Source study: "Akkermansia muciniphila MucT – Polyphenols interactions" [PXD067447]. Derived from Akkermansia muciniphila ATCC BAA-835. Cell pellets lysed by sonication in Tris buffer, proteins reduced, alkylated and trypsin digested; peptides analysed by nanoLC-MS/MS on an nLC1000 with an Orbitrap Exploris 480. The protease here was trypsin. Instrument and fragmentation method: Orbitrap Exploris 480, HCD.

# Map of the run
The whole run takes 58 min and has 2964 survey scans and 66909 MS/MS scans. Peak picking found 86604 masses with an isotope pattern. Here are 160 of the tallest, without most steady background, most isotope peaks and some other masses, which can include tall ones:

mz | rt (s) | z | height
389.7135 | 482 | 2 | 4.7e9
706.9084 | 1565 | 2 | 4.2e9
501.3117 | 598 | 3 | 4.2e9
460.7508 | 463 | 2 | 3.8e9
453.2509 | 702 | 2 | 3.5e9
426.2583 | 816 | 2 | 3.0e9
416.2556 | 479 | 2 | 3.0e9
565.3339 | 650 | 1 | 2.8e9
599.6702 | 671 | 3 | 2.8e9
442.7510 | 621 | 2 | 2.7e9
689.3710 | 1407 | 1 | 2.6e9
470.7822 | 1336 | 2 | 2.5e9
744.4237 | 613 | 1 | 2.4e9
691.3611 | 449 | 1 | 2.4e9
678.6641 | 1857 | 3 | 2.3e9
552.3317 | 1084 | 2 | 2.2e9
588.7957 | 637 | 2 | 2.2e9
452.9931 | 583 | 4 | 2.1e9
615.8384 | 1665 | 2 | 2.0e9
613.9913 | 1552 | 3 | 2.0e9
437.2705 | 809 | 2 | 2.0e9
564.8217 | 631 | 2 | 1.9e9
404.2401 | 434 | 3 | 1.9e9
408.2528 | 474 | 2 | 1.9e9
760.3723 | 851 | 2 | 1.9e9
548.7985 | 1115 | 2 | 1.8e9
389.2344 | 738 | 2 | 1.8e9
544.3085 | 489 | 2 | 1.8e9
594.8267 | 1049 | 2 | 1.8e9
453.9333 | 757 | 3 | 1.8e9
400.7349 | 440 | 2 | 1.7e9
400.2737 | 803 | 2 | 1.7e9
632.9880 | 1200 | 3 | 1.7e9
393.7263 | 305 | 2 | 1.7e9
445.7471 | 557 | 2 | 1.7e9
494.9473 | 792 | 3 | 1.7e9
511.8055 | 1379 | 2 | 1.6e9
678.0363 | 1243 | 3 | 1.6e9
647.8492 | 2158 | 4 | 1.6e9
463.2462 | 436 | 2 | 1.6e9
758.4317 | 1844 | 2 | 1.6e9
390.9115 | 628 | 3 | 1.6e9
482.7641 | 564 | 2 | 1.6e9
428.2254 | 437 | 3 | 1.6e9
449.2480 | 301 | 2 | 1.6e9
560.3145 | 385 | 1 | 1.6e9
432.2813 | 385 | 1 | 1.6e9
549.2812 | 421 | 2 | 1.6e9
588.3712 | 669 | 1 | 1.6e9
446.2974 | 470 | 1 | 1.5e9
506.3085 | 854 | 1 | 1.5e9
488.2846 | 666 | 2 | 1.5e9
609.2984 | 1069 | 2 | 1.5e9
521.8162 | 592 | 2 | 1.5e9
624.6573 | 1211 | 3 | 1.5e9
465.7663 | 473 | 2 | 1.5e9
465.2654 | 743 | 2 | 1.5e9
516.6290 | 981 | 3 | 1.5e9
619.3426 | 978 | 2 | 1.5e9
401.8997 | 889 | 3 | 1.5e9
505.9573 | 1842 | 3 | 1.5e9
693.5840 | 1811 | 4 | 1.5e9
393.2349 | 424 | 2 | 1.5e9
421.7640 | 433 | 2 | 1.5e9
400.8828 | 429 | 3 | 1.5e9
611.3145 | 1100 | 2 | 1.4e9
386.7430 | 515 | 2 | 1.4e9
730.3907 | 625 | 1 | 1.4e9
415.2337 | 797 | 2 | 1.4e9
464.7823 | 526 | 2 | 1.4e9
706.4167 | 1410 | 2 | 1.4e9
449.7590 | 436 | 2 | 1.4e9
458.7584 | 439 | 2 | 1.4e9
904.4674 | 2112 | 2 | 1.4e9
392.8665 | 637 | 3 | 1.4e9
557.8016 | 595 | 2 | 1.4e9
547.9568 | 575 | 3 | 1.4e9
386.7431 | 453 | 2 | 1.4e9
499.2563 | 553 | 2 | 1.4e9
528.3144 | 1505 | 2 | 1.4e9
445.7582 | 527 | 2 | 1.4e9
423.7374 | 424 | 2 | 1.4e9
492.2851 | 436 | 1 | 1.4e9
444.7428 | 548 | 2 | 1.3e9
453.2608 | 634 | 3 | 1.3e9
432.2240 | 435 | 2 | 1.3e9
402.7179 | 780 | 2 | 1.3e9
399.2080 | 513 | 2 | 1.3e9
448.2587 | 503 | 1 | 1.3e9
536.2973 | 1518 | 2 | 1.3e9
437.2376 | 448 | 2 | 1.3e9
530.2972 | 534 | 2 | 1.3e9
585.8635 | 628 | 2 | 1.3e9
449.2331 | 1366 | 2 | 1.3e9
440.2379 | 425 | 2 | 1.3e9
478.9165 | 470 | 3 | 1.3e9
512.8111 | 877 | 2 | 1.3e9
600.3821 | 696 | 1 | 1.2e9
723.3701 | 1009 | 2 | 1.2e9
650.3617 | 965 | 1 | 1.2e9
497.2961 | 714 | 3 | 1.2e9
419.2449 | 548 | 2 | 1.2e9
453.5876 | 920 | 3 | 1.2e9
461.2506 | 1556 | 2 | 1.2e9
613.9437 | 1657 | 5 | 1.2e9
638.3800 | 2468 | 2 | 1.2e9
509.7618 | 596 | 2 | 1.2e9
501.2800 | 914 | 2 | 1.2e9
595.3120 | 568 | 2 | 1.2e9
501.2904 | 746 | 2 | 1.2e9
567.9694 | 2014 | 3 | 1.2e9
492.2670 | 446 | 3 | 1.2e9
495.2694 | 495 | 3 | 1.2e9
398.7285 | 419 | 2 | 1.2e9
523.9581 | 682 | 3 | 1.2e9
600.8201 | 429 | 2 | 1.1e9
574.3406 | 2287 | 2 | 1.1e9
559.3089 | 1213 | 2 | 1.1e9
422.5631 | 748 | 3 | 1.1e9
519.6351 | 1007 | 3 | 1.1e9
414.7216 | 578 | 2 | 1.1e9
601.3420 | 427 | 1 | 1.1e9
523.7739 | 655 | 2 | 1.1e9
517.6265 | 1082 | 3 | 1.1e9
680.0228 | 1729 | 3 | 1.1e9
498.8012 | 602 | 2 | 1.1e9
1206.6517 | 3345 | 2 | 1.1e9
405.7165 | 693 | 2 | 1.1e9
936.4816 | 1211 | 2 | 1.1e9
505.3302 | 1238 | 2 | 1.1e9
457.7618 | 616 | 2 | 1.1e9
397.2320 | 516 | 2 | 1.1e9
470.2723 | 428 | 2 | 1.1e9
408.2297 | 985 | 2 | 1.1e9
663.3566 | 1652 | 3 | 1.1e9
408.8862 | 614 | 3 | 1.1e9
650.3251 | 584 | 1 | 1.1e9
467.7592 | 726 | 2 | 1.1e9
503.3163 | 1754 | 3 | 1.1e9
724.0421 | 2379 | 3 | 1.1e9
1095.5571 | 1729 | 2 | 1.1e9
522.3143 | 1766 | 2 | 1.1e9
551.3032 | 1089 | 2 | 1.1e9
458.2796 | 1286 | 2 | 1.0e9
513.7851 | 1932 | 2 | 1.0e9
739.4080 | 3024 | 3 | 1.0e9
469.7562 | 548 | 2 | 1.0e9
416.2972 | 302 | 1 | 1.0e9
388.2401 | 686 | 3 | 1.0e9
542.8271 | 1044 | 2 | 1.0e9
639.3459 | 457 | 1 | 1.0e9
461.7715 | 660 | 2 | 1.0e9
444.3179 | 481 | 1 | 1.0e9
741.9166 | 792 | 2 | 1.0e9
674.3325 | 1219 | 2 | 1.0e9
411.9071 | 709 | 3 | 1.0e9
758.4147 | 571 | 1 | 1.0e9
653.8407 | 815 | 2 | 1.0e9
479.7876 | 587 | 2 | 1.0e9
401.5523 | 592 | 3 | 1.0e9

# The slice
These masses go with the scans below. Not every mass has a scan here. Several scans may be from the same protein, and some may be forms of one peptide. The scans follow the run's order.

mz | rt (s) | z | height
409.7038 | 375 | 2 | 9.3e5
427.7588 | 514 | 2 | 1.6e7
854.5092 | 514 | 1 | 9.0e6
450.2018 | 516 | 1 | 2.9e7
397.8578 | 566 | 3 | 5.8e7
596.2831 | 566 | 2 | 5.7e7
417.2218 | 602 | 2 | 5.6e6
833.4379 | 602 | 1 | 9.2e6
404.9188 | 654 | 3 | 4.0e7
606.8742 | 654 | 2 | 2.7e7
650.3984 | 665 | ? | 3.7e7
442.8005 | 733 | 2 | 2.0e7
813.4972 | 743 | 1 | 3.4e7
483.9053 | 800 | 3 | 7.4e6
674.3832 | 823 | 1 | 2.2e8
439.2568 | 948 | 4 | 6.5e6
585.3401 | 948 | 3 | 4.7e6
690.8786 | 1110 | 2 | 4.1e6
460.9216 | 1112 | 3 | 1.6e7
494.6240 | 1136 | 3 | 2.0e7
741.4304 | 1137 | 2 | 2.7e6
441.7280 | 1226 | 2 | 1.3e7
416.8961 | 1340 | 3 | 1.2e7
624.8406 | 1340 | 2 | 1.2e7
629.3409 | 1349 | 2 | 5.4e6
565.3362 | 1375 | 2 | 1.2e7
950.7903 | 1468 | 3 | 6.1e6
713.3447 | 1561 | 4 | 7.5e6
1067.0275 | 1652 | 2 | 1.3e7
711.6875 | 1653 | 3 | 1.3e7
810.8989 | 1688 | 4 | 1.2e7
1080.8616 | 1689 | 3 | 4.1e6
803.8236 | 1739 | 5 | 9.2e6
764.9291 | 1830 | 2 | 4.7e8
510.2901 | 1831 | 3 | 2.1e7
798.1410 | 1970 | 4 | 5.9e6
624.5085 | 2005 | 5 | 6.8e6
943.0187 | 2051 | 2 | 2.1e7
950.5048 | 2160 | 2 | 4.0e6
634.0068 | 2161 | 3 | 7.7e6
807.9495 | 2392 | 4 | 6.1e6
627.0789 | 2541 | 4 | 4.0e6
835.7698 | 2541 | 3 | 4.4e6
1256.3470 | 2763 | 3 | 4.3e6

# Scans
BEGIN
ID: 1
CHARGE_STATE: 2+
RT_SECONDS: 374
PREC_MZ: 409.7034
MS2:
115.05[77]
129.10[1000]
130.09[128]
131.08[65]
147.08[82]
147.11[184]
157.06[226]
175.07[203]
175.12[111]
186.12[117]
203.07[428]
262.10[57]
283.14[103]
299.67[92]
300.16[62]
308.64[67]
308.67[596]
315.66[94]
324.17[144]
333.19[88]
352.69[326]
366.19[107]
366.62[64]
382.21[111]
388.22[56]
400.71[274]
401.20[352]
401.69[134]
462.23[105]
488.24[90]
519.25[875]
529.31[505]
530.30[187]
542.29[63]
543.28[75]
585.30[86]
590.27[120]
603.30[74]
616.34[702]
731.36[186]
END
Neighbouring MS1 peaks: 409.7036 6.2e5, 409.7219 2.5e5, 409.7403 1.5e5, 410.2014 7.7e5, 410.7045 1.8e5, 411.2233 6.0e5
Peak annotations: y1-18 = 129.10, y5 = 616.34, y5^2 = 308.67, y4 = 529.31, b2 = 203.07, a2 = 175.07, y6 = 731.36, y1 = 147.11, y1-17 = 130.09, y6^2 = 366.19, y5-18^2 = 299.67, y5-17^2 = 300.16, a3 = 262.10
Peptide candidates:
1) SDSPREK 95%
From: Type-4 uracil-DNA glycosylase (Amuc_1116, B2UR57)

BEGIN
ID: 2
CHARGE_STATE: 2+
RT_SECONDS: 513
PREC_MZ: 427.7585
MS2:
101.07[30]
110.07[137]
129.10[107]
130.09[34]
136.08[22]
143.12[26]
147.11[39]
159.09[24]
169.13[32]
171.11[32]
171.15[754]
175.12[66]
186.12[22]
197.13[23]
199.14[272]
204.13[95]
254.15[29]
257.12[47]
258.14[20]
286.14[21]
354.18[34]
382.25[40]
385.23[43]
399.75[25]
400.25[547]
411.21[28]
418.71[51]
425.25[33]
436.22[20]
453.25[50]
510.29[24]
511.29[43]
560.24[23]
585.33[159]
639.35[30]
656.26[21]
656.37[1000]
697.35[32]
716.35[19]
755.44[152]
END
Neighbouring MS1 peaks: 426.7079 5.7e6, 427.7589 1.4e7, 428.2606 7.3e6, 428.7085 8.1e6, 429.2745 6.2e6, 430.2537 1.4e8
Peak annotations: y7 = 656.37, a2 = 171.15, y4 = 400.25, b2 = 199.14, y6 = 585.33, y8 = 755.44, y1-18 = 129.10, y2 = 204.13, int AGQ = 257.12, y5-17 = 511.29, y1 = 147.11, int AGQP = 354.18, y1-17 = 130.09, int VA = 171.11, int PV-28 = 169.13, imm. Q = 101.07, y7-17 = 639.35, int PVG = 254.15, int VA-28 = 143.12, int PV = 197.13, y2-18 = 186.12
Peptide candidates:
1) VVAGQPVGK 99%
From: Efflux transporter, RND family, MFP subunit (Amuc_1939, B2UNN6)

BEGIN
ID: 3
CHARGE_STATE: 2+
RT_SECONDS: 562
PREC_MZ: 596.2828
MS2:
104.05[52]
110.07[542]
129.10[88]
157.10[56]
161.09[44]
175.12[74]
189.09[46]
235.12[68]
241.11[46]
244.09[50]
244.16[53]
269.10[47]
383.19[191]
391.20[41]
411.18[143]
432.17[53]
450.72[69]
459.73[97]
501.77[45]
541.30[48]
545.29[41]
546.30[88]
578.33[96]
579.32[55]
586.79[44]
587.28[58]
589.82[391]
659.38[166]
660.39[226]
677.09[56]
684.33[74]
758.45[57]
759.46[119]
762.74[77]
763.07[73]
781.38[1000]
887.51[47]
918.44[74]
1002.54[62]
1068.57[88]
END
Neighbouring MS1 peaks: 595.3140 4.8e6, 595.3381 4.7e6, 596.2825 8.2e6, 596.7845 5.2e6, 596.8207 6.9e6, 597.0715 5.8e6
Peak annotations: y7 = 781.38, imm. H = 110.07, a4 = 383.19, b4 = 411.18, y8^2 = 459.73, y6 = 684.33, y1 = 175.12, y8 = 918.44, y8-18^2 = 450.72, int HP = 235.12, imm. M = 104.05, y7^2 = 391.20
Peptide candidates:
1) AAMHPGTTSYR 90%
From: Dihydroorotase, multifunctional complex type (Amuc_0111, B2ULR2)
Likely also present: TSDQVLADRGK, charge 2, m/z 595.31; its peaks: b2 = 189.09, b4 = 432.17, y5 = 546.30, y6 = 659.38, y7 = 758.45

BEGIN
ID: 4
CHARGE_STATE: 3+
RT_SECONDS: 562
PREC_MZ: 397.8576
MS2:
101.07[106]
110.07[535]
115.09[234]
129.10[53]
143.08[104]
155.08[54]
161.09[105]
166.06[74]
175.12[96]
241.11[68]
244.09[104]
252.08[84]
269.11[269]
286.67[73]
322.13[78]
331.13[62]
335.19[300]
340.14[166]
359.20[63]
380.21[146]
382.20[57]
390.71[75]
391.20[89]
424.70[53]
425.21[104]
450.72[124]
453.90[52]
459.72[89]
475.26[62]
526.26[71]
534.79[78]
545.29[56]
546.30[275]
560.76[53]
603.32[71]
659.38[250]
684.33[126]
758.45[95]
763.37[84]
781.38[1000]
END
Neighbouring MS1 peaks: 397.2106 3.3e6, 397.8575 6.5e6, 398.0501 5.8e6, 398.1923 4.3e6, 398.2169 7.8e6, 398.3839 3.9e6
Same neutral mass as scan 3, in a different charge state and at about the same time. Shared peaks include that scan's y1, y6, y7, y7^2 and y8^2.
Peak annotations: y7 = 781.38, imm. H = 110.07, int MH = 269.11, a2 = 115.09, int AMH = 340.14, y6 = 684.33, y8-18^2 = 450.72, y3 = 425.21, b2 = 143.08, y1 = 175.12, y7^2 = 391.20, y8^2 = 459.72, y7-18 = 763.37, y4 = 526.26, int MH-28 = 241.11, int PG = 155.08, y10^2 = 560.76
Peptide candidates:
1) AAMHPGTTSYR 99%
From: Dihydroorotase, multifunctional complex type (Amuc_0111, B2ULR2)
Likely also present: TSDQVLADRGK, charge 3, m/z 397.21; its peaks: y4 = 475.26, y5 = 546.30, y6 = 659.38, y7 = 758.45

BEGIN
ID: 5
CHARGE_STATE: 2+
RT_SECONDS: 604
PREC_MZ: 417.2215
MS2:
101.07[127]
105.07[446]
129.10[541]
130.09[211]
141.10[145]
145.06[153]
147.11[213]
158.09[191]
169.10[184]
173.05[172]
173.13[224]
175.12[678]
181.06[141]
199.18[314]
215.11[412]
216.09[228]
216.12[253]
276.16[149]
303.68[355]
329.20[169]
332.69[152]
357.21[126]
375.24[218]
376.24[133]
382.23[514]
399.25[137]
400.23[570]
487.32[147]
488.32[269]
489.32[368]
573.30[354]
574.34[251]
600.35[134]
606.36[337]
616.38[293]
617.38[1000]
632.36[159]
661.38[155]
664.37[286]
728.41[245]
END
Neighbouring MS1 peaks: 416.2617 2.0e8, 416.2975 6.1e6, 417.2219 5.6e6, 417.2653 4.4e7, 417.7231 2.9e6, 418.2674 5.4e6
Peak annotations: y1-18 = 129.10, y5 = 574.34, y1 = 147.11, y1-17 = 130.09, b2 = 173.05, y6 = 661.38, a2 = 145.06, y4 = 487.32, imm. Q = 101.07, y3-17 = 357.21
Peptide candidates:
1) DGSSIQVK 90%
From: Efflux transporter, RND family, MFP subunit (Amuc_1939, B2UNN6)

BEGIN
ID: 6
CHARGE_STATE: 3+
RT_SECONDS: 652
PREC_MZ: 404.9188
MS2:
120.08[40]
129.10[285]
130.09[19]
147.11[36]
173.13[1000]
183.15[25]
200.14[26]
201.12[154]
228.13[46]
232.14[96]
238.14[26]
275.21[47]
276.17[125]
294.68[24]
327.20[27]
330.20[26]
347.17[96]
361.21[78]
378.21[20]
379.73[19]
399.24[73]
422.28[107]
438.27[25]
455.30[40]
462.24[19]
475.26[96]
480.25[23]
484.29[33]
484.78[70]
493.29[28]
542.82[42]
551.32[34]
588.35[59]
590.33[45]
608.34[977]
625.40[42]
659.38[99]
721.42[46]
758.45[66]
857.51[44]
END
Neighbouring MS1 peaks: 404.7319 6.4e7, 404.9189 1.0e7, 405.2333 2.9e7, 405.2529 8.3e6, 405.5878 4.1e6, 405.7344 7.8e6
Peak annotations: y6 = 659.38, y2 = 232.14, y4 = 475.26, y3 = 347.17, precursor-17^3 = 399.24, y9-17^2 = 484.78, y7 = 758.45, y5 = 588.35, y8 = 857.51, y10^2 = 542.82, b6 = 625.40, b4 = 455.30, y9-18^2 = 484.29, y9^2 = 493.29, int VQV = 327.20, y4^2 = 238.14, y6^2 = 330.20, b4-17 = 438.27, y5^2 = 294.68, y7^2 = 379.73
Peptide candidates:
1) KVQVVALKDGR 99%
From: Efflux transporter, RND family, MFP subunit (Amuc_1939, B2UNN6)
Likely also present: SLGEFKK, charge 2, m/z 404.73; its peaks: y1 = 147.11, b2 = 201.12, y2 = 275.21, y3 = 422.28, y4 = 551.32, y5 = 608.34, y6 = 721.42

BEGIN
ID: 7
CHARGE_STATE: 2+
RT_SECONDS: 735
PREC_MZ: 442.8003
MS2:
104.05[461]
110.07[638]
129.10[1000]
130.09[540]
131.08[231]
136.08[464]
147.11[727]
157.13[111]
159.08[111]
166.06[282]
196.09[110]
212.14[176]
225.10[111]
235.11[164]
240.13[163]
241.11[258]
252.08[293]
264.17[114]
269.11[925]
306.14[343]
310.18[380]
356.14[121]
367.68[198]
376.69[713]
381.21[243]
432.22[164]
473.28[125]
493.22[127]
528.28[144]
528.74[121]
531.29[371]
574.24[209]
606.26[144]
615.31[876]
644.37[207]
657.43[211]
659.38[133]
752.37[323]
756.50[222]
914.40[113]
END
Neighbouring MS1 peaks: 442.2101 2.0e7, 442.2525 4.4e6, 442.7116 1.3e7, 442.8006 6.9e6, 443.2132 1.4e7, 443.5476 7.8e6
Peak annotations: y1-18 = 129.10, y1 = 147.11, y1-17 = 130.09, y7 = 756.50, y6 = 657.43
Peptide candidates:
1) KVQVVALK 90%
From: Efflux transporter, RND family, MFP subunit (Amuc_1939, B2UNN6)
Likely also present: MHSFAYK, charge 2, m/z 442.21; its peaks: b2 = 269.11, y2 = 310.18, b3 = 356.14, y3 = 381.21, y4 = 528.28, b5 = 574.24, y5 = 615.31, y6 = 752.37

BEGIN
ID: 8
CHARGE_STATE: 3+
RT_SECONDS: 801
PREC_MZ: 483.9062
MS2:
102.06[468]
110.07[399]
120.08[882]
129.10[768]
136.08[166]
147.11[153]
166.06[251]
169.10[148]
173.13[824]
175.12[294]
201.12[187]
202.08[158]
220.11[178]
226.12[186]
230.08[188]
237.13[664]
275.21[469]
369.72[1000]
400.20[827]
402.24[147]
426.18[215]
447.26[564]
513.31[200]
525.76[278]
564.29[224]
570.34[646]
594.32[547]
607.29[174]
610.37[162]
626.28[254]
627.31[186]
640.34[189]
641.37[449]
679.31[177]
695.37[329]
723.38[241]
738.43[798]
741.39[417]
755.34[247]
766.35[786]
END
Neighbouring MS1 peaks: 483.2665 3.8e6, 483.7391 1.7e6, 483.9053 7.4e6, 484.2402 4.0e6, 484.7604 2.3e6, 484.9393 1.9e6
Peak annotations: imm. F = 120.08, b3 = 400.20, y1-18 = 129.10, b2 = 237.13, y4 = 447.26, y5 = 594.32, y2 = 275.21, imm. E = 102.06, imm. H = 110.07, y6 = 695.37, y9^2 = 525.76, b6 = 755.34, y10^2 = 607.29, imm. Y = 136.08, y1 = 147.11
Peptide candidates:
1) VHYPEETFGDKK 99%
From: tRNA pseudouridine synthase A (truA, B2UNB6)

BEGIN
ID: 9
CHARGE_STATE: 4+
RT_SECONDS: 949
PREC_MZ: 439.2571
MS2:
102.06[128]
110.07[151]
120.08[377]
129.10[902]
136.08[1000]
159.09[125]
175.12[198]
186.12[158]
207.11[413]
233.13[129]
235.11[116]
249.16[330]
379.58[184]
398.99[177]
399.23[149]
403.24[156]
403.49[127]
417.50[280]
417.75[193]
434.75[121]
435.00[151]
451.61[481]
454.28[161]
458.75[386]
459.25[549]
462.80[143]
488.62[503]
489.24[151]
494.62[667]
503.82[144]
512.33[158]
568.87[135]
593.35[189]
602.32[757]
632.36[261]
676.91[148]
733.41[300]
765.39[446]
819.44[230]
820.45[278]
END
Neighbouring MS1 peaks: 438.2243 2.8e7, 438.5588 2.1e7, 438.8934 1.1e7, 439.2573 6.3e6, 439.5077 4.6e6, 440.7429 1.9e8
Peak annotations: y12^3 = 494.62, y11^3 = 451.61, y14^4 = 417.50, y1 = 175.12, y14^4+i = 417.75, y9^3 = 379.58, y7-17^2 = 454.28, y8^2 = 512.33, y13^4 = 403.24, precursor-17^4 = 435.00, y11^2 = 676.91, y8-17^2 = 503.82, y7^2 = 462.80, y9^2 = 568.87, imm. E = 102.06, y13^4+i = 403.49, precursor-18^4 = 434.75
Peptide candidates:
1) SGKESELVLRVPQRR 99%
From: Efflux transporter, RND family, MFP subunit (Amuc_1939, B2UNN6)

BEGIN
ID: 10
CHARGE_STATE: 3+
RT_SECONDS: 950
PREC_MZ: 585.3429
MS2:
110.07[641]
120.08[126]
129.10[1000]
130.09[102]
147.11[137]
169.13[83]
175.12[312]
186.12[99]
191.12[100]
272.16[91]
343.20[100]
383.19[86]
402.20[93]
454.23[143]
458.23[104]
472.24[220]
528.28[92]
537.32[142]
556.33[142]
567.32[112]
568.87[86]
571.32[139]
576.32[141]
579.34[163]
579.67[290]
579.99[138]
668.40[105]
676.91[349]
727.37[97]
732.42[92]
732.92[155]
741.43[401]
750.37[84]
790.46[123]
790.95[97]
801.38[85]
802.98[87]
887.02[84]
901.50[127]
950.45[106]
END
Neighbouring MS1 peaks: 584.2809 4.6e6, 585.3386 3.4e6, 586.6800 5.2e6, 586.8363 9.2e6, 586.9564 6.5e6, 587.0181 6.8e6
Same neutral mass as scan 9, in a different charge state and at about the same time. The peaks in common include that scan's y1, y9^2 and y11^2.
Peak annotations: y12^2 = 741.43, y11^2 = 676.91, y1 = 175.12, precursor-17^3 = 579.67, precursor-18^3 = 579.34, y12-17^2 = 732.92, y4 = 556.33, y13^3 = 537.32, y11-17^2 = 668.40, b4 = 402.20, y12-18^2 = 732.42, y9^2 = 568.87
Peptide candidates:
1) SGKESELVLRVPQRR 90%
From: Efflux transporter, RND family, MFP subunit (Amuc_1939, B2UNN6)

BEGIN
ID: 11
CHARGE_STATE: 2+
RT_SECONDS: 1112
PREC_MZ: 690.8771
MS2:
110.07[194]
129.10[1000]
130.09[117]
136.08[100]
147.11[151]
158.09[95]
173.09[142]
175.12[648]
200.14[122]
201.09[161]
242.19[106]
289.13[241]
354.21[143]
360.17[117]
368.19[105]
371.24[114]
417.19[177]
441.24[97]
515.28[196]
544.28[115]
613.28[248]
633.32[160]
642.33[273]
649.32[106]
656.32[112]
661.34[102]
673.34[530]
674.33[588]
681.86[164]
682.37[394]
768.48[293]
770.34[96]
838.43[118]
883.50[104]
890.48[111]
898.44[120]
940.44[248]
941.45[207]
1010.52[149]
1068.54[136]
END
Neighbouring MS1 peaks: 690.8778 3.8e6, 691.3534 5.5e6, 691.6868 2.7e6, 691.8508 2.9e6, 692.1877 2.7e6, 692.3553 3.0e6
Peak annotations: y1 = 175.12, precursor-17^2 = 682.37, y7 = 768.48, b5 = 613.28, imm. H = 110.07, b9 = 1010.52, y3-17 = 354.21, y3 = 371.24, y8 = 883.50, y1-17 = 158.09
Peptide candidates:
1) GRFHDLNGIPVR 90%
From: Type-4 uracil-DNA glycosylase (Amuc_1116, B2UR57)

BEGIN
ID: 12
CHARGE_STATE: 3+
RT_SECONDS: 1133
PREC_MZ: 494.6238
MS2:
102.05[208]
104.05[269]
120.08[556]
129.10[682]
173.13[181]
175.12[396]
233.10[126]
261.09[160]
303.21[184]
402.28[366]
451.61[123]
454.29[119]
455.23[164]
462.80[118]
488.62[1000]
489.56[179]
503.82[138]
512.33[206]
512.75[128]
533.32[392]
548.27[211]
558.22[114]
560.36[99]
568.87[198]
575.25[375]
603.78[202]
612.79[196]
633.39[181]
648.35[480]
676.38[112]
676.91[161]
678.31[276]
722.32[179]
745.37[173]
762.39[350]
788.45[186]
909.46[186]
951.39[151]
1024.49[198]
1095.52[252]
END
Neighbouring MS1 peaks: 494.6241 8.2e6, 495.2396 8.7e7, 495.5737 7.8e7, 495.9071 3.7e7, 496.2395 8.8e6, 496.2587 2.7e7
Relative to scan 9, the neutral mass is about 272.15 Da lighter. The peaks in common include that scan's y1, y7^2, y8^2, y9^2, y11^2 and y11^3.
Peak annotations: precursor-18^3 = 488.62, y1 = 175.12, a1 = 102.05, y8^2 = 512.33, y9^2 = 568.87, y10^2 = 633.39, y11^2 = 676.91, y8-17^2 = 503.82, y11^3 = 451.61, y7-17^2 = 454.29, y7^2 = 462.80, y9-17^2 = 560.36
Peptide candidates:
1) ESELVLRVPQRR 99%
From: Efflux transporter, RND family, MFP subunit (Amuc_1939, B2UNN6)
Likely also present: KMEADFNDMVKR, charge 3, m/z 495.24; its peaks: y2 = 303.21, y3 = 402.28, y4 = 533.32, b5 = 575.25, y5 = 648.35, b6 = 722.32, y6 = 762.39, y7 = 909.46, b8 = 951.39, y8 = 1024.49, y9 = 1095.52

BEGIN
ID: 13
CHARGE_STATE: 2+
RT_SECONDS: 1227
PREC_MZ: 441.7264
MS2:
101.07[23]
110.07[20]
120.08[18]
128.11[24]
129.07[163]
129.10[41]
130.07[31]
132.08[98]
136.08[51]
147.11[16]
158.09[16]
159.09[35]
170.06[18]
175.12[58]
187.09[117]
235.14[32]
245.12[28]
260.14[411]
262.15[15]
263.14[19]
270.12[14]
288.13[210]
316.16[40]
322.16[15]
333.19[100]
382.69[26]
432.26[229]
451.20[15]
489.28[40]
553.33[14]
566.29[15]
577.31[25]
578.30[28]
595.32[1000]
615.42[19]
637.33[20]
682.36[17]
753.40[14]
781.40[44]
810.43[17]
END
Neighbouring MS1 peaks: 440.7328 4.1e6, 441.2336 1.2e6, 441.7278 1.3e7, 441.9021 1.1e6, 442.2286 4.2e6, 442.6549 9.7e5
Peak annotations: y5 = 595.32, a2 = 260.14, y4 = 432.26, b2 = 288.13, y3 = 333.19, y1 = 175.12, imm. Y = 136.08, y6 = 781.40, y3-17 = 316.16, imm. W = 159.09, int YV-28 = 235.14, y5-17 = 578.30, y2-17 = 245.12, y6-17^2 = 382.69, y5-18 = 577.31, int YV = 263.14, y1-17 = 158.09, y2 = 262.15, b3 = 451.20, b2-18 = 270.12
Peptide candidates:
1) TWYVASR 99%
From: Type-4 uracil-DNA glycosylase (Amuc_1116, B2UR57)

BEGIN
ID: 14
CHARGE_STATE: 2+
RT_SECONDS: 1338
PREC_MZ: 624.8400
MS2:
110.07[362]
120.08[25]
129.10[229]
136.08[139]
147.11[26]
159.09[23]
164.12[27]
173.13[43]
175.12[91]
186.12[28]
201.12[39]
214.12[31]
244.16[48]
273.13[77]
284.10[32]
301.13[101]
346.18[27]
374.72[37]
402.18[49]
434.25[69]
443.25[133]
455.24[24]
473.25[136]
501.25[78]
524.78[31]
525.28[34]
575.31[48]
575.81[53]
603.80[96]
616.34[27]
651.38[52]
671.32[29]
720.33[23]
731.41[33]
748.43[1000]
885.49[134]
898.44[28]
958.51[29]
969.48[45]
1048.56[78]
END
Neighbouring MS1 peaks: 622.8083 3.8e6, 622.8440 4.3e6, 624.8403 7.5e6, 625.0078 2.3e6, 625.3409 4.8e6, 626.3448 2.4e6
Peak annotations: y6 = 748.43, imm. H = 110.07, imm. Y = 136.08, a4 = 473.25, y7 = 885.49, y7^2 = 443.25, int YH = 301.13, y1 = 175.12, y8 = 1048.56, b4 = 501.25, int YH-28 = 273.13, y7-18^2 = 434.25, y9^2+i = 575.81, y5 = 651.38, int TYH = 402.18, y9^2 = 575.31, a2 = 173.13, b2 = 201.12, y6^2 = 374.72, y8^2+i = 525.28, y6-17 = 731.41, y8^2 = 524.78, b3-18 = 346.18
Peptide candidates:
1) VTYHPSYLLR 99%
From: Type-4 uracil-DNA glycosylase (Amuc_1116, B2UR57)

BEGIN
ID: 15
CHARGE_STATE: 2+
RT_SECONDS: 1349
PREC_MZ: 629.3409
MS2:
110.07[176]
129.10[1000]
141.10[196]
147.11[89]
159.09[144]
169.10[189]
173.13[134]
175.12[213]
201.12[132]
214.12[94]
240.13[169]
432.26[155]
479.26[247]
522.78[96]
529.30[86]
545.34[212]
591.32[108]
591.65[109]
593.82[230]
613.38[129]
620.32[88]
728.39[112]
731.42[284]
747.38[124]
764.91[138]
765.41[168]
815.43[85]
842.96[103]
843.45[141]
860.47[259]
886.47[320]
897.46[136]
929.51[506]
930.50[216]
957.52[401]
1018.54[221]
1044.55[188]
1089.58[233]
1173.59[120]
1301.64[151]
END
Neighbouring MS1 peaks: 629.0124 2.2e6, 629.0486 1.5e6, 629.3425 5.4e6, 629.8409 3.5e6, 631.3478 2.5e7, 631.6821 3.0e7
Peak annotations: y1-18 = 129.10, y8 = 860.47, y11 = 1089.58, y12^2 = 593.82, y10 = 1018.54, a2 = 141.10, b2 = 169.10, b3 = 240.13, y8-17 = 843.45, y7 = 747.38, y1 = 147.11
Peptide candidates:
1) APAGTLLESAAEK 99%
From: Dihydroorotase, multifunctional complex type (Amuc_0111, B2ULR2)
Likely also present: ISGVKVQESPEWLKER, charge 3, m/z 629.01; its peaks: y1 = 175.12, b2 = 201.12, y3 = 432.26, y4 = 545.34, y5 = 731.42, y7 = 957.52, y8 = 1044.55, y9 = 1173.59, y10 = 1301.64

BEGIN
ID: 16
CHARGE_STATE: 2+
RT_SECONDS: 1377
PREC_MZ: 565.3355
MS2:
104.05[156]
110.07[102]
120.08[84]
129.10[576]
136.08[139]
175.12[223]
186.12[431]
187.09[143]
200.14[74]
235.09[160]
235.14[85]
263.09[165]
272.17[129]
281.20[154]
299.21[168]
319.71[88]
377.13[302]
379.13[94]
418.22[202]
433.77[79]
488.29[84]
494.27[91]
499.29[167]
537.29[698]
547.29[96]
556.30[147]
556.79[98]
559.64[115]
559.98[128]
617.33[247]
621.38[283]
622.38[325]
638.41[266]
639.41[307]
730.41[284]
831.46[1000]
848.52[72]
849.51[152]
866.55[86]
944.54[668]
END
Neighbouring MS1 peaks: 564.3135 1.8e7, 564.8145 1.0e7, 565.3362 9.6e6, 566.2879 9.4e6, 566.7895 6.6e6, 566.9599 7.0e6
Peak annotations: y7 = 831.46, y8 = 944.54, b2 = 186.12, y6 = 730.41, y5 = 617.33, y1 = 175.12, b3 = 299.21, b3-18 = 281.20, y4 = 488.29
Peptide candidates:
1) GKITLEELAR 99%
From: tRNA pseudouridine synthase A (truA, B2UNB6)

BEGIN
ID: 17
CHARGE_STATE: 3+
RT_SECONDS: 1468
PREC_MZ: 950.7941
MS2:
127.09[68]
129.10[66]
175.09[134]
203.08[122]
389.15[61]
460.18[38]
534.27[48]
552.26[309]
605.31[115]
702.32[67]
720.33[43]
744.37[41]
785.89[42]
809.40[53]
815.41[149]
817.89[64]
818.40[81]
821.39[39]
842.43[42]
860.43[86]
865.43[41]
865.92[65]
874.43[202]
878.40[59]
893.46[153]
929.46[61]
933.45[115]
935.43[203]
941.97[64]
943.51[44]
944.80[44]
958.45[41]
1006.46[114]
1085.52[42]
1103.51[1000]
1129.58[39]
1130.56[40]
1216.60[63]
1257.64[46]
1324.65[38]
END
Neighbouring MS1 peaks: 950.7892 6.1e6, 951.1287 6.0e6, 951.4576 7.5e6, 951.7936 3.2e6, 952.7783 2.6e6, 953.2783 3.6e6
Peak annotations: y12 = 1103.51, y12^2 = 552.26, y10 = 935.43, b15^2 = 874.43, b8 = 815.41, a2 = 175.09, b2 = 203.08, y6 = 605.31, y11 = 1006.46, b7 = 702.32, y1-18 = 129.10, b15-17^2 = 865.92, b14^2 = 817.89, y13 = 1216.60, precursor-64^3 = 929.46, b4 = 389.15, y9 = 878.40, y5 = 534.27, b11 = 1257.64, b9 = 943.51, y7 = 720.33, y12-18 = 1085.52, b13^2 = 744.37, b15-18^2 = 865.43, y21-17^2 = 1130.56, y8 = 821.39, b10 = 1129.58, b5 = 460.18, y25^2 = 1324.65
Peptide candidates:
1) AMADANKIKWQTEM[+15.9949]LPAGGTDAGAMQK 99%
From: Peptidase M42 family protein (Amuc_0867, B2UQG5)

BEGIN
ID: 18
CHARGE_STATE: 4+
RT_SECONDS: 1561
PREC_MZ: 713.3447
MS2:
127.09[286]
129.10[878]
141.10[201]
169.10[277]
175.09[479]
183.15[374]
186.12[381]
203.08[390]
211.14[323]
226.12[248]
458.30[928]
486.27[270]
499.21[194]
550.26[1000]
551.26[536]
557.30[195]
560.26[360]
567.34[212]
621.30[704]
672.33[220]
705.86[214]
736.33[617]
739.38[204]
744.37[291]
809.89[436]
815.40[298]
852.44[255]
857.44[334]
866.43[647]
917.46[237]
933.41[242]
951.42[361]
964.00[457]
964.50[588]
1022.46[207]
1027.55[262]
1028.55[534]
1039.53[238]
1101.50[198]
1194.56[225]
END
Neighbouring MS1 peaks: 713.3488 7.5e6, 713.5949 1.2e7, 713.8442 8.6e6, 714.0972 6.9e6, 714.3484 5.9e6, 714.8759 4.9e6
Peak annotations: y5 = 550.26, y1-18 = 129.10, y6 = 621.30, b15^2 = 866.43, y7 = 736.33, y12-18^2 = 551.26, a2 = 175.09, b14^2 = 809.89, b2 = 203.08, int LP-28 = 183.15, y10 = 951.42, y12^2 = 560.26, int LP = 211.14, b13^2 = 744.37, int PA = 169.10, y5-64 = 486.27, int PAG = 226.12, y10-18 = 933.41, y7-64 = 672.33, y11 = 1022.46, int PA-28 = 141.10, y12-18 = 1101.50, y6-64 = 557.30, int PAGGTD = 499.21
Peptide candidates:
1) AMADANKIKWQTEMLPAGGTDAGAM[+15.9949]QK 90%
From: Peptidase M42 family protein (Amuc_0867, B2UQG5)

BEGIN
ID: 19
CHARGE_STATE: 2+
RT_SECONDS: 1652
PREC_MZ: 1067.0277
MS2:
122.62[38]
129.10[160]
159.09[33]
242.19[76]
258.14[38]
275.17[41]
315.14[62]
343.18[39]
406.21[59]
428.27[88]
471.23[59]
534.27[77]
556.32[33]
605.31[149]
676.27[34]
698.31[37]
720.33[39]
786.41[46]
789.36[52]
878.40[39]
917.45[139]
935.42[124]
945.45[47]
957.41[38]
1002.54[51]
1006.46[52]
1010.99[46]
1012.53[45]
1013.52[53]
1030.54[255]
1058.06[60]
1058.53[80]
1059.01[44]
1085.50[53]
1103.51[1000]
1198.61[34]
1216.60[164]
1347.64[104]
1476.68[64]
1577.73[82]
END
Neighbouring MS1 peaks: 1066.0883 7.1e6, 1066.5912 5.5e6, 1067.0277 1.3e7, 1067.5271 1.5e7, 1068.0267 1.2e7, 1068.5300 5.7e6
Compared with scan 17, this peptide measures about 717.32 Da lighter. Shared peaks include that scan's y5, y6, y7, y9, y10, y11, y12 and y13.
Peak annotations: y12 = 1103.51, b8 = 1030.54, y13 = 1216.60, y1-18 = 129.10, y6 = 605.31, b7 = 917.45, y10 = 935.42, y14 = 1347.64, b3 = 428.27, y16 = 1577.73, y5 = 534.27, b2 = 242.19, y15 = 1476.68, int WQ = 315.14, y3 = 406.21, b8-18+i = 1013.52, y12-18 = 1085.50, y11 = 1006.46, a8 = 1002.54, b6 = 786.41, b8-18 = 1012.53, y2 = 275.17, y9 = 878.40, y7 = 720.33, y2-17 = 258.14, imm. W = 159.09, b4 = 556.32
Peptide candidates:
1) IKWQTEMLPAGGTDAGAMQK 99%
From: Peptidase M42 family protein (Amuc_0867, B2UQG5)

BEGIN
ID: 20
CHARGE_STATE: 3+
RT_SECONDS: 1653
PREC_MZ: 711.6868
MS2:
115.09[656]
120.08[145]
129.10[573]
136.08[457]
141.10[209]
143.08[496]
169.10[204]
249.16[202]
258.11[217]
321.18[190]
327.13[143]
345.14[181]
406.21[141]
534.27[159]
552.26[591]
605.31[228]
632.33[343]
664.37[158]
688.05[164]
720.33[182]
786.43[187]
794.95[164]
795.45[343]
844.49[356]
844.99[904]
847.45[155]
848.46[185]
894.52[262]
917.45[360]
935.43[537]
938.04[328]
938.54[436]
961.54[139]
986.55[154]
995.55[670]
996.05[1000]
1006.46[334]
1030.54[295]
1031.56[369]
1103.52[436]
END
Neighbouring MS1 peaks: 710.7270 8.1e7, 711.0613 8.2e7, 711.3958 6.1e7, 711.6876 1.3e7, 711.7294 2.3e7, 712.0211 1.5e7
The same neutral mass as scan 19, at another charge and at about the same time. The peaks in common include that scan's b7, b8, y5, y6, y7, y10, y11 and y12.
Peak annotations: y12^2 = 552.26, y1-18 = 129.10, y10 = 935.43, y12 = 1103.52, b7 = 917.45, y11 = 1006.46, b8 = 1030.54, y6 = 605.31, y7 = 720.33, y5 = 534.27
Peptide candidates:
1) IKWQTEMLPAGGTDAGAMQK 90%
From: Peptidase M42 family protein (Amuc_0867, B2UQG5)
Likely also present: AADSVVEELKKISKPVDSSK, charge 3, m/z 710.73; its peaks: b2 = 143.08, b3 = 258.11, y3 = 321.18, b4 = 345.14, y6 = 632.33, y8 = 847.45

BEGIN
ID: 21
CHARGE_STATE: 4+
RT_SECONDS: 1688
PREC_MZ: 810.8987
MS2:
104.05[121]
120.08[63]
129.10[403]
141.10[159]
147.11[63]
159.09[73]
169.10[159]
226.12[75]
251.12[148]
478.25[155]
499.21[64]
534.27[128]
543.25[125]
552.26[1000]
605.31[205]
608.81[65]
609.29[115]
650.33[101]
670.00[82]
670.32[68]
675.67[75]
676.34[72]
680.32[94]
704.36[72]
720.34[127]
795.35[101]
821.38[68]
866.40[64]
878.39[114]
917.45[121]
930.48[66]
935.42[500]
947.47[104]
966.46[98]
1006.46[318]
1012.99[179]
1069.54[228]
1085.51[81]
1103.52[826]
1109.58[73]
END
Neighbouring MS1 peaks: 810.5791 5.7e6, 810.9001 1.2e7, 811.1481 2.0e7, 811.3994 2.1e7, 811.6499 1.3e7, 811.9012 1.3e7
Against scan 19, this peptide measures about 1107.52 Da heavier. Shared peaks include that scan's y5, y6, y7, y9, y10, y11 and y12.
Peak annotations: y12^2 = 552.26, y12 = 1103.52, y10 = 935.42, y1-18 = 129.10, y11 = 1006.46, b18^2 = 1069.54, y6 = 605.31, b17^2 = 1012.99, int PA = 169.10, int PA-28 = 141.10, b4 = 478.25, a2 = 251.12, y5 = 534.27, y7 = 720.34, y12-18^2 = 543.25, imm. M = 104.05, b5 = 609.29, y9 = 878.39, b16^2 = 947.47, b7 = 795.35, b6 = 680.32, y12-18 = 1085.51, int PAG = 226.12, b17^3 = 675.67, imm. W = 159.09, y8 = 821.38, y13^2 = 608.81, b8 = 866.40, int PAGGTD = 499.21, imm. F = 120.08, y1 = 147.11
Peptide candidates:
1) FMKAMADANKIKWQTEMLPAGGTDAGAMQK 99%
From: Peptidase M42 family protein (Amuc_0867, B2UQG5)

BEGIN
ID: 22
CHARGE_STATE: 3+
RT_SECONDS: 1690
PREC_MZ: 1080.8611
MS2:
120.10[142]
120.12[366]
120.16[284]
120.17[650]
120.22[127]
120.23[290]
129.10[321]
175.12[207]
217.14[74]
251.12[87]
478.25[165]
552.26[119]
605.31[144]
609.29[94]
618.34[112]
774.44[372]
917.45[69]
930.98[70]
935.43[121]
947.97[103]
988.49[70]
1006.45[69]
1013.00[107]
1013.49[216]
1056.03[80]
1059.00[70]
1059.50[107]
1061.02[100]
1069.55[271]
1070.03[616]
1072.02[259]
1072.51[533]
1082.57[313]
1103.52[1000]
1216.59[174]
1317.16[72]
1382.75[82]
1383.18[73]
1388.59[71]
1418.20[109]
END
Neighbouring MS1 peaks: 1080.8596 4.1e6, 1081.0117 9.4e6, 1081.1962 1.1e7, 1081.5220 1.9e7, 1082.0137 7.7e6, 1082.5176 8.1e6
Same neutral mass as scan 21, in a different charge state and at about the same time. The peaks in common include scan 21's b5, b17^2, b18^2, y6, y10, y11, y12 and y12^2.
Peak annotations: y12 = 1103.52, y1-18 = 129.10, b18^2 = 1069.55, b17^2+i = 1013.49, y13 = 1216.59, b4 = 478.25, y6 = 605.31, y10 = 935.43, y12^2 = 552.26, b27^2 = 1418.20, b17^2 = 1013.00, b18-17^2 = 1061.02, b5 = 609.29, a2 = 251.12, y11 = 1006.45
Peptide candidates:
1) FMKAMADANKIKWQTEMLPAGGTDAGAMQK 90%
From: Peptidase M42 family protein (Amuc_0867, B2UQG5)

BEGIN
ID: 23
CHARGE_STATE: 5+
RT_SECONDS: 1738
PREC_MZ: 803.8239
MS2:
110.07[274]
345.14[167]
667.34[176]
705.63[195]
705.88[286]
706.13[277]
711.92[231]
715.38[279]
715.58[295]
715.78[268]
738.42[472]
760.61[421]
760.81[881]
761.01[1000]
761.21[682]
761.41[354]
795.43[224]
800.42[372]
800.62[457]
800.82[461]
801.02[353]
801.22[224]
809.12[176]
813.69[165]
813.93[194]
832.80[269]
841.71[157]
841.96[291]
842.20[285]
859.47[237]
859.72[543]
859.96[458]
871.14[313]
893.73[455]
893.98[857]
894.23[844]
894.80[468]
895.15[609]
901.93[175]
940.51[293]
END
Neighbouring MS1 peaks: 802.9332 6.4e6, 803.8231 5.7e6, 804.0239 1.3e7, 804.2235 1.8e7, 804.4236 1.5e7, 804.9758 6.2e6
Peak annotations: y35^5+2i = 761.01, y35^5+i = 760.81, y35^5+3i = 761.21, y19^3 = 738.42, precursor-17^5+2i = 800.82, precursor-17^5+i = 800.62, y35^5 = 760.61, precursor-17^5 = 800.42, precursor-17^5+3i = 801.02, y23^3 = 871.14, y25^3 = 940.51, imm. H = 110.07, y22^3 = 832.80, y12^2 = 711.92, y21^3 = 809.12, b13^2 = 667.34, b18^2 = 901.93, b4 = 345.14
Peptide candidates:
1) TDAGVHALGQVFHADAPDTHRIPADKWPAALNTRLPR 60%
From: tRNA pseudouridine synthase A (truA, B2UNB6), if the peptide is right

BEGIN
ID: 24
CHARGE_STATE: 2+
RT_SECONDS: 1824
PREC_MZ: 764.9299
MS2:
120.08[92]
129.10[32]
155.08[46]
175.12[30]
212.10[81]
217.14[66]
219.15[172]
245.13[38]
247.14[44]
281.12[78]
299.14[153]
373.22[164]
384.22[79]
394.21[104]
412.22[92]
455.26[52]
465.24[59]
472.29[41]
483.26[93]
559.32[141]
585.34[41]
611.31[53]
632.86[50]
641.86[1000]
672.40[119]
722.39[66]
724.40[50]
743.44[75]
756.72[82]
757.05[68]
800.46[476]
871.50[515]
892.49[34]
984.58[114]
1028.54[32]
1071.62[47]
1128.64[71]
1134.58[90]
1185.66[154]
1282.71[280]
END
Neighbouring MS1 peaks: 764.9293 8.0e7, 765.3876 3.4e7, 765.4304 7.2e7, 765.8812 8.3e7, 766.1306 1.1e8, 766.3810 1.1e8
Peak annotations: y14^2 = 641.86, y9 = 871.50, y8 = 800.46, y14 = 1282.71, a2 = 219.15, y3 = 373.22, y13 = 1185.66, int PGGS = 299.14, y5 = 559.32, y6 = 672.40, y10 = 984.58, int PGGSIA = 483.26, imm. F = 120.08, int PGGSI = 412.22, int PGG = 212.10, y7 = 743.44, y12 = 1128.64, y4-17 = 455.26, y14-18^2 = 632.86, y11 = 1071.62, int PG = 155.08, b2 = 247.14, y4 = 472.29, y1 = 175.12
Peptide candidates:
1) FVPGGSIAGAISVPTR 99%
From: Peptidase M42 family protein (Amuc_0867, B2UQG5)

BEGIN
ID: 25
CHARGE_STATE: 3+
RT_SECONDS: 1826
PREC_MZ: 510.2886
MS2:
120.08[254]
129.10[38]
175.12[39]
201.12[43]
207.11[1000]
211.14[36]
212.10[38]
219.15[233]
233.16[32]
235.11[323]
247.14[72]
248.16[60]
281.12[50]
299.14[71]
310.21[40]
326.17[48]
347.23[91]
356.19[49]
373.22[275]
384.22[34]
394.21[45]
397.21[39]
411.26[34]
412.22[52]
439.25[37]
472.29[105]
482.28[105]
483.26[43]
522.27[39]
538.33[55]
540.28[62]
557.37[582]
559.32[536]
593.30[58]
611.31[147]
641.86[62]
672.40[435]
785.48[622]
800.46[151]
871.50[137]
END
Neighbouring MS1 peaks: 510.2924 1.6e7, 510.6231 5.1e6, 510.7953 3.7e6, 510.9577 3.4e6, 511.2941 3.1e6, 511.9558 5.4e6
Same neutral mass as scan 24, at another charge and at about the same time. Recurring here: scan 24's b2, y1, y3, y4, y5, y8, y9 and y14^2.
Peak annotations: y5 = 559.32, y3 = 373.22, imm. F = 120.08, a2 = 219.15, y8 = 800.46, y9 = 871.50, y4 = 472.29, b2 = 247.14, int PGGS = 299.14, y14^2 = 641.86, int PGGSI = 412.22, y3-17 = 356.19, int PGGSIA = 483.26, y1 = 175.12, int PGG = 212.10
Peptide candidates:
1) FVPGGSIAGAISVPTR 99%
From: Peptidase M42 family protein (Amuc_0867, B2UQG5)

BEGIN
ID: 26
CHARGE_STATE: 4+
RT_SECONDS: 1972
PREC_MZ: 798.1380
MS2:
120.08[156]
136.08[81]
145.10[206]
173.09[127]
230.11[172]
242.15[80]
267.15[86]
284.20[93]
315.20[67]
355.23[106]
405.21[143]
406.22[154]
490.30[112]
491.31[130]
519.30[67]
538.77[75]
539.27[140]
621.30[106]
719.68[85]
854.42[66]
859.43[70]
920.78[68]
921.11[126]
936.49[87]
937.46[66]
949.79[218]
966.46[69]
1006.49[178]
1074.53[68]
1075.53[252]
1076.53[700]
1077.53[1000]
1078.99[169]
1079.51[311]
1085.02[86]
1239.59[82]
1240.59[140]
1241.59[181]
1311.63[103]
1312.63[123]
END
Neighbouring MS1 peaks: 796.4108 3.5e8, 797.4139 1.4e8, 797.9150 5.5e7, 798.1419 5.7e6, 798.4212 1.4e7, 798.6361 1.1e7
Peak annotations: none made
Peptide candidates: none found

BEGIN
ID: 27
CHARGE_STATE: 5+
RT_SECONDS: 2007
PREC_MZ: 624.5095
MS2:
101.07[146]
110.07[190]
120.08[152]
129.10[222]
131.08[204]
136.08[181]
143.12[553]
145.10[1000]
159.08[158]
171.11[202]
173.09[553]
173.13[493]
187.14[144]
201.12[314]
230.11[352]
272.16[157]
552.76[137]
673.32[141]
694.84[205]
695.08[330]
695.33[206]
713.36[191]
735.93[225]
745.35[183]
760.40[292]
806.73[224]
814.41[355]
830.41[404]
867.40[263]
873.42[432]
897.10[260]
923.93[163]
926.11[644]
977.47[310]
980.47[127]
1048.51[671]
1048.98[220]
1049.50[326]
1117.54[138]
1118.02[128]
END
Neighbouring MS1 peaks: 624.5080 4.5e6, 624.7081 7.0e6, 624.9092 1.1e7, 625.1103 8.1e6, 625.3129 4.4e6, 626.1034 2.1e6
Peak annotations: a2 = 145.10, y24^3 = 926.11, int GL-28 = 143.12, b2 = 173.09, int LS-28 = 173.13, y22^3 = 873.42, y21^3 = 830.41, b3 = 230.11, int LS = 201.12, y23^3 = 897.10, y20^3 = 806.73, y1-18 = 129.10, y17^2 = 1048.98, int SA-28 = 131.08, int GL = 171.11, imm. H = 110.07, y18^3 = 745.35, imm. Y = 136.08, y15^2 = 923.93, int SA = 159.08, int LSA = 272.16, imm. F = 120.08, y18^2 = 1117.54, y9^2 = 552.76, y16^2 = 980.47
Peptide candidates:
1) TAGLSAEAALHHLLFTHEDVGRYDTCYK 90%
From: Dihydroorotase, multifunctional complex type (Amuc_0111, B2ULR2)

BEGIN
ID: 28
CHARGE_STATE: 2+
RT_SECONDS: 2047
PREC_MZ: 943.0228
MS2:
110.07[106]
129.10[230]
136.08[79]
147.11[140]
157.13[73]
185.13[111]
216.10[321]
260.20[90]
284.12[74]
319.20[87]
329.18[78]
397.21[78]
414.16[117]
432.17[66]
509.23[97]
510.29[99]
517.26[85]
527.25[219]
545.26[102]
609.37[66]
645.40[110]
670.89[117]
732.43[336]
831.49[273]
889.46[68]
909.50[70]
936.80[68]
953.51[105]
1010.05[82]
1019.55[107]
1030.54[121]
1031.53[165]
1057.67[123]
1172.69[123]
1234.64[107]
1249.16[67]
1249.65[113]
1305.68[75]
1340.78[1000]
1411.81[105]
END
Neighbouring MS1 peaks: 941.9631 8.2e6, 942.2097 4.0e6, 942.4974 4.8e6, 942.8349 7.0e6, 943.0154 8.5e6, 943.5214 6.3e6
Peak annotations: y14 = 1340.78, y8 = 732.43, int GSA = 216.10, y9 = 831.49, y1-18 = 129.10, b6-18 = 527.25, y1 = 147.11, y11 = 1057.67, y12 = 1172.69, y14^2 = 670.89, y7 = 645.40, y15 = 1411.81, b6 = 545.26, int PADLL = 510.29, y3 = 319.20, a6 = 517.26, int PADL = 397.21, int PAD = 284.12, int PADLLV = 609.37
Peptide candidates:
1) LTDGSAPADLLVSGGVITAK 90%
From: Dihydroorotase, multifunctional complex type (Amuc_0111, B2ULR2)

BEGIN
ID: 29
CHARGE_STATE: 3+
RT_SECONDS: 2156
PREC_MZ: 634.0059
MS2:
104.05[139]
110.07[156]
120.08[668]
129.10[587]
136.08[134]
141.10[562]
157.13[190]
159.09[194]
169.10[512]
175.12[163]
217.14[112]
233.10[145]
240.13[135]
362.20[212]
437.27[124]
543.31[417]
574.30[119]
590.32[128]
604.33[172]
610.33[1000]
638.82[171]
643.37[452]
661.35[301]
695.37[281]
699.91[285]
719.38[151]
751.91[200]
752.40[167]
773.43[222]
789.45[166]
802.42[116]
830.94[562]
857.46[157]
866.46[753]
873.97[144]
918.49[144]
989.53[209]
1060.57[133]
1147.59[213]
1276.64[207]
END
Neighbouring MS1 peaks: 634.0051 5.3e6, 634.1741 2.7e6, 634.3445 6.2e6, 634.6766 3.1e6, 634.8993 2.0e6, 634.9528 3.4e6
Against scan 15, this peptide measures about 642.33 Da heavier. Recurring here: scan 15's b2 and b3. Moved by the same mass: that scan's y1 to 789.45 (y8 here).
Peak annotations: y19^3 = 610.33, y18^2 = 866.46, y1-18 = 129.10, a2 = 141.10, y17^2 = 830.94, b2 = 169.10, y7 = 661.35, y14^2 = 695.37, y12 = 1147.59, y4 = 362.20, y10 = 989.53, y13 = 1276.64, y15^2 = 751.91, y13^2 = 638.82, y8 = 789.45, y18-18^2 = 857.46, y9 = 918.49, b3 = 240.13, y11 = 1060.57, y6 = 590.32, y12^2 = 574.30, y16^2 = 802.42
Peptide candidates:
1) APAGTLLESAAEKALDASGK 99%
From: Dihydroorotase, multifunctional complex type (Amuc_0111, B2ULR2)

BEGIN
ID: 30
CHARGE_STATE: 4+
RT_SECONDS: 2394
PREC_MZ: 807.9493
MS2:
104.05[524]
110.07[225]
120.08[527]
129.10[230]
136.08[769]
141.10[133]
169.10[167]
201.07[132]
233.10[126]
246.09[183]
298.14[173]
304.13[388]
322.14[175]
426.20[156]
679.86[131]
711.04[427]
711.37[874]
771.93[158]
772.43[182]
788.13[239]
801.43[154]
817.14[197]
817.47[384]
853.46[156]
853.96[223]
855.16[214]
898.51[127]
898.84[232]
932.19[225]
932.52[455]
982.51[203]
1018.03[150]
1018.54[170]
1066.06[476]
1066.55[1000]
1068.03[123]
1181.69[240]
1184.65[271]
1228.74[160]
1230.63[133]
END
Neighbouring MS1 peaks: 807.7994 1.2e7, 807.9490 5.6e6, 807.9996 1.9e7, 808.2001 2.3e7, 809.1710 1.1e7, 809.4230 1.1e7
Peak annotations: imm. Y = 136.08, imm. F = 120.08, imm. M = 104.05, y26^3+i = 932.52, b3-18 = 304.13, y22^2 = 1181.69, y22^3 = 788.13, y25^3+i = 898.84, y1-18 = 129.10, imm. H = 110.07, y26^3 = 932.19, y23^3 = 817.14, b3 = 322.14, y11 = 1228.74, y25^3 = 898.51
Peptide candidates:
1) ASYLTMLSPSVSGKVDKVHPLFNVGEIVLK 60%
From: Efflux transporter, RND family, MFP subunit (Amuc_1939, B2UNN6), if the peptide is right

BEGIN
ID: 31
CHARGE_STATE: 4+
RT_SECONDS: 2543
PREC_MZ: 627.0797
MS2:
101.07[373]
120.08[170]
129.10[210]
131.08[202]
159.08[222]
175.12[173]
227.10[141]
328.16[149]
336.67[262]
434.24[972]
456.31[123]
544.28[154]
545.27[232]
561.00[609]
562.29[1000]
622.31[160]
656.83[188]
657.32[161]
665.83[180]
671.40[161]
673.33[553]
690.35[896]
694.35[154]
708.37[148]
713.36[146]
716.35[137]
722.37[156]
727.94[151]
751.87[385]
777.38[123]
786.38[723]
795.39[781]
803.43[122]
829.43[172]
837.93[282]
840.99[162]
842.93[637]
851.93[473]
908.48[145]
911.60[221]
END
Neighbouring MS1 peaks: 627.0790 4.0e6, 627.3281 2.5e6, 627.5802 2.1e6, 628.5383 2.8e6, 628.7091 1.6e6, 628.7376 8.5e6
Peak annotations: y5 = 562.29, y4 = 434.24, y6 = 690.35, b14^2 = 795.39, b14-18^2 = 786.38, b15-18^2 = 842.93, y6-17 = 673.33, b15^2 = 851.93, b13^2 = 751.87, imm. Q = 101.07, y6-18^2 = 336.67, y5-17 = 545.27, b2 = 159.08, a2 = 131.08, y1 = 175.12, imm. F = 120.08, b12^2 = 694.35, y5-18 = 544.28, b16^2 = 908.48, y7 = 803.43
Peptide candidates:
1) SATPNSLFRHYLDSLIQQGTTR 90%
From: Type-4 uracil-DNA glycosylase (Amuc_1116, B2UR57)

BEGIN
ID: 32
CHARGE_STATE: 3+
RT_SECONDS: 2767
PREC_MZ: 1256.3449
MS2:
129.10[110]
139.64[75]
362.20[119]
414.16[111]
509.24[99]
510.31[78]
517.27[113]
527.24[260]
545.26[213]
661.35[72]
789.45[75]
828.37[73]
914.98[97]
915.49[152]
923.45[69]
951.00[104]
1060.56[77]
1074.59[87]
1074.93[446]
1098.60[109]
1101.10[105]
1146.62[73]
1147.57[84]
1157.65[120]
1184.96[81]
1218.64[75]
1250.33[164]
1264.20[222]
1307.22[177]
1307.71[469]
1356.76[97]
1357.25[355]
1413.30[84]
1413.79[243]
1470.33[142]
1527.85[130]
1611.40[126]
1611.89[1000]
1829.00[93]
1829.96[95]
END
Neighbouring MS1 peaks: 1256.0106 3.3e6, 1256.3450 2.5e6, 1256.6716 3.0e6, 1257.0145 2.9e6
Peak annotations: y28^2+i = 1307.71, y29^2+i = 1357.25, b6-18 = 527.24, y30^2+i = 1413.79, b6 = 545.26, y28^2 = 1307.22, precursor-17^3 = 1250.33, y19^2+i = 915.49, y34^2 = 1611.40, y4 = 362.20, a6 = 517.27, y1-18 = 129.10, y29^2 = 1356.76, y19^2 = 914.98, y19 = 1829.00, y30^2 = 1413.30, y11 = 1060.56, y8 = 789.45, b9 = 828.37, y7 = 661.35, b10-18 = 923.45
Peptide candidates:
1) LTDGSAPADLLVSGGVITAKAPAGTLLESAAEKALDASGK via the M+1 peak 90%
From: Dihydroorotase, multifunctional complex type (Amuc_0111, B2ULR2)

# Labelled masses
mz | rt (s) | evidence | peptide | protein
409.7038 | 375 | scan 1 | SDSPREK | Type-4 uracil-DNA glycosylase (B2UR57)
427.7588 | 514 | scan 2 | VVAGQPVGK | Efflux transporter, RND family, MFP subunit (B2UNN6)
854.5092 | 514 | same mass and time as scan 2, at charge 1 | VVAGQPVGK | Efflux transporter, RND family, MFP subunit (B2UNN6)
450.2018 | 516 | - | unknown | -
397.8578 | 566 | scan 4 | AAMHPGTTSYR | Dihydroorotase, multifunctional complex type (B2ULR2)
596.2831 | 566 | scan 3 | AAMHPGTTSYR | Dihydroorotase, multifunctional complex type (B2ULR2)
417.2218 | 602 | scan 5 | DGSSIQVK | Efflux transporter, RND family, MFP subunit (B2UNN6)
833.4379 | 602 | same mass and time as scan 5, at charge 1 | DGSSIQVK | Efflux transporter, RND family, MFP subunit (B2UNN6)
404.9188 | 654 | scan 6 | KVQVVALKDGR | Efflux transporter, RND family, MFP subunit (B2UNN6)
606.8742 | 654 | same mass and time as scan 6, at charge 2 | KVQVVALKDGR | Efflux transporter, RND family, MFP subunit (B2UNN6)
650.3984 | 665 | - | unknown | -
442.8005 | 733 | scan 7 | KVQVVALK | Efflux transporter, RND family, MFP subunit (B2UNN6)
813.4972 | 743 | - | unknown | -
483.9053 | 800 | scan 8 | VHYPEETFGDKK | truA
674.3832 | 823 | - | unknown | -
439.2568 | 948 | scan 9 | SGKESELVLRVPQRR | Efflux transporter, RND family, MFP subunit (B2UNN6)
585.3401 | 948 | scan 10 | SGKESELVLRVPQRR | Efflux transporter, RND family, MFP subunit (B2UNN6)
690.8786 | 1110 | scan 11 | GRFHDLNGIPVR | Type-4 uracil-DNA glycosylase (B2UR57)
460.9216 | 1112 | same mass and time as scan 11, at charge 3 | GRFHDLNGIPVR | Type-4 uracil-DNA glycosylase (B2UR57)
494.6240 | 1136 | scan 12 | ESELVLRVPQRR | Efflux transporter, RND family, MFP subunit (B2UNN6)
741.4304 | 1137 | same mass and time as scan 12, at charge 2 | ESELVLRVPQRR | Efflux transporter, RND family, MFP subunit (B2UNN6)
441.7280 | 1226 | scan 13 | TWYVASR | Type-4 uracil-DNA glycosylase (B2UR57)
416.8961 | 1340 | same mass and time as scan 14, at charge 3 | VTYHPSYLLR | Type-4 uracil-DNA glycosylase (B2UR57)
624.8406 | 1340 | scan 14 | VTYHPSYLLR | Type-4 uracil-DNA glycosylase (B2UR57)
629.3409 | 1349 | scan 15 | APAGTLLESAAEK | Dihydroorotase, multifunctional complex type (B2ULR2)
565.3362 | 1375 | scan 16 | GKITLEELAR | truA
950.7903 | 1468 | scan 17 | AMADANKIKWQTEM[+15.9949]LPAGGTDAGAMQK | Peptidase M42 family protein (B2UQG5)
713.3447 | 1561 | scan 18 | AMADANKIKWQTEMLPAGGTDAGAM[+15.9949]QK | Peptidase M42 family protein (B2UQG5)
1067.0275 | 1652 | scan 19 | IKWQTEMLPAGGTDAGAMQK | Peptidase M42 family protein (B2UQG5)
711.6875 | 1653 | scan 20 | IKWQTEMLPAGGTDAGAMQK | Peptidase M42 family protein (B2UQG5)
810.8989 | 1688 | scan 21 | FMKAMADANKIKWQTEMLPAGGTDAGAMQK | Peptidase M42 family protein (B2UQG5)
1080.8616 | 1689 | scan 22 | FMKAMADANKIKWQTEMLPAGGTDAGAMQK | Peptidase M42 family protein (B2UQG5)
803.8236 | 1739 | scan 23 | TDAGVHALGQVFHADAPDTHRIPADKWPAALNTRLPR (uncertain) | truA, if the peptide is right
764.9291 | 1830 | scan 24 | FVPGGSIAGAISVPTR | Peptidase M42 family protein (B2UQG5)
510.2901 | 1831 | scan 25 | FVPGGSIAGAISVPTR | Peptidase M42 family protein (B2UQG5)
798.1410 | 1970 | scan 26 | unknown | -
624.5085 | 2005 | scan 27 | TAGLSAEAALHHLLFTHEDVGRYDTCYK | Dihydroorotase, multifunctional complex type (B2ULR2)
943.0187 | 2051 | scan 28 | LTDGSAPADLLVSGGVITAK | Dihydroorotase, multifunctional complex type (B2ULR2)
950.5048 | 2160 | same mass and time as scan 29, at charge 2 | APAGTLLESAAEKALDASGK | Dihydroorotase, multifunctional complex type (B2ULR2)
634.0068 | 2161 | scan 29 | APAGTLLESAAEKALDASGK | Dihydroorotase, multifunctional complex type (B2ULR2)
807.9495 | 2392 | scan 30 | ASYLTMLSPSVSGKVDKVHPLFNVGEIVLK (uncertain) | Efflux transporter, RND family, MFP subunit (B2UNN6), if the peptide is right
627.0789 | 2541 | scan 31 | SATPNSLFRHYLDSLIQQGTTR | Type-4 uracil-DNA glycosylase (B2UR57)
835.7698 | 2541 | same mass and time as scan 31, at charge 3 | SATPNSLFRHYLDSLIQQGTTR | Type-4 uracil-DNA glycosylase (B2UR57)
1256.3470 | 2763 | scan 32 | LTDGSAPADLLVSGGVITAKAPAGTLLESAAEKALDASGK via the M+1 peak | Dihydroorotase, multifunctional complex type (B2ULR2)

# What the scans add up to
- Scans 1, 11, 13, 14 and 31: 5 peptides of Type-4 uracil-DNA glycosylase (Amuc_1116, B2UR57). These scans cover residues 2-23, 36-42 and 247-275 of its 305 residues.
- Scans 2, 5, 6, 7, 9, 10 and 12: 6 peptides of Efflux transporter, RND family, MFP subunit (Amuc_1939, B2UNN6). These scans cover residues 151-165, 209-217, 328-335 and 344-354 of its 370 residues. Scan 30 may belong here too.
- Scans 3, 4, 15, 27, 28, 29 and 32: 6 peptides of Dihydroorotase, multifunctional complex type (Amuc_0111, B2ULR2). These scans cover residues 12-51, 190-200 and 250-277 of its 424 residues.
- Scans 8 and 16: 2 peptides of tRNA pseudouridine synthase A (truA, B2UNB6). These scans cover residues 217-226 and 251-262 of its 265 residues. Scan 23 may belong here too.
- Scans 17, 18, 19, 20, 21, 22, 24 and 25: 4 peptides of Peptidase M42 family protein (Amuc_0867, B2UQG5). These scans cover residues 270-315 of its 382 residues.